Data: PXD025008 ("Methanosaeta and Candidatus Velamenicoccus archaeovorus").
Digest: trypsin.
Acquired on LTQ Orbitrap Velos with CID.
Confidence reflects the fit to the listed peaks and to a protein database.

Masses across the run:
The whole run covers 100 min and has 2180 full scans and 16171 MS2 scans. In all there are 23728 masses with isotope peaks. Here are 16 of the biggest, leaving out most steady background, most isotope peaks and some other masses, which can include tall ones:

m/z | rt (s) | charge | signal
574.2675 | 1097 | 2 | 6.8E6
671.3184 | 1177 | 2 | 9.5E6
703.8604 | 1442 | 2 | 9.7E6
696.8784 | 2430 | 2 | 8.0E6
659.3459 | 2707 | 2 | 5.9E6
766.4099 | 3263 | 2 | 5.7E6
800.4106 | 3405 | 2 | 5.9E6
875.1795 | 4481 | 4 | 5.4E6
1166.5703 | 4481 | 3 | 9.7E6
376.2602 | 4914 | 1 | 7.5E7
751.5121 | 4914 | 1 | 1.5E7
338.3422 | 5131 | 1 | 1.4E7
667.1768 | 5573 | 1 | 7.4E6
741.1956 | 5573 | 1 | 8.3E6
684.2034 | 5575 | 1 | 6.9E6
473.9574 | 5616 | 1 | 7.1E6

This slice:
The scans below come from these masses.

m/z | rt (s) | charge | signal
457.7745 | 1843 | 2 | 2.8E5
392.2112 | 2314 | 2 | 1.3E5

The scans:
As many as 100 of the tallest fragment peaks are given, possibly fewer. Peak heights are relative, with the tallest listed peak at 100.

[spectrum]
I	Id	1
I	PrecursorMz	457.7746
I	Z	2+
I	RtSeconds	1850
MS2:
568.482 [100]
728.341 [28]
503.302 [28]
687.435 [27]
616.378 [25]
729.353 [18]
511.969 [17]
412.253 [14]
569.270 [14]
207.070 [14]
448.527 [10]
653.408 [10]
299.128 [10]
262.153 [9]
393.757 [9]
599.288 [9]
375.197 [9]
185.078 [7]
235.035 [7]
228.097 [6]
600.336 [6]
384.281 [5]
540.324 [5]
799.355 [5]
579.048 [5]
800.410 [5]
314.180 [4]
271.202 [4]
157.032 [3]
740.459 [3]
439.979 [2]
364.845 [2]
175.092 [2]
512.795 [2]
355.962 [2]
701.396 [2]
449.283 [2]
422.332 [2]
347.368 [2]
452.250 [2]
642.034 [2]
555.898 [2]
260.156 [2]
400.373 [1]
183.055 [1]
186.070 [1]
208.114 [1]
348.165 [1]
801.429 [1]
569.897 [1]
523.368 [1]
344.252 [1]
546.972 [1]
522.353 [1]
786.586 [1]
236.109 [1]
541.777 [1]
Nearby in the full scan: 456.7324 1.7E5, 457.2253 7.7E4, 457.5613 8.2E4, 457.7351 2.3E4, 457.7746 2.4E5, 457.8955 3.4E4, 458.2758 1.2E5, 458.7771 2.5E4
Assignment: AGVAIQLSR
Probability: 99%
Peaks accounted for:
  262.153 y2
  393.757 y7++
  412.253 b5
  449.283 p-NH3++
  503.302 y4
  540.324 b6
  616.378 y5
  653.408 b7
  687.435 y6
  740.459 b8

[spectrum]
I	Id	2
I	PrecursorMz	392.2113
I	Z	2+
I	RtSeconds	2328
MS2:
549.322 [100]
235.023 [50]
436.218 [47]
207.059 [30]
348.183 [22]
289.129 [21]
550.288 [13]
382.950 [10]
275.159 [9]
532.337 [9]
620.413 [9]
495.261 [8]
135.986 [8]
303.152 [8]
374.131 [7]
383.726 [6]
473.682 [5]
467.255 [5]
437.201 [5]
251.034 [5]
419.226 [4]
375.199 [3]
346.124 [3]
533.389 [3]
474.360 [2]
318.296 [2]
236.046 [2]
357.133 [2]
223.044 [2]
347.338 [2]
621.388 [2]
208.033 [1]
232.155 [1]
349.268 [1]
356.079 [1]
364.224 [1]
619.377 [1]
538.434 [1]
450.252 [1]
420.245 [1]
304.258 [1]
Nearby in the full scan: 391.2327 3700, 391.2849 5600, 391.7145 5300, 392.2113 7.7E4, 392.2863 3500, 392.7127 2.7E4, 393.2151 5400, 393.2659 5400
Assignment: YALFGGR
Probability: 90%
Peaks accounted for:
  275.159 y5++
  348.183 b3
  375.199 int. LFGG
  436.218 y4
  495.261 b4
  549.322 y5

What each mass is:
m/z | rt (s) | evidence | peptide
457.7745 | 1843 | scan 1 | AGVAIQLSR
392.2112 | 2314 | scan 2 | YALFGGR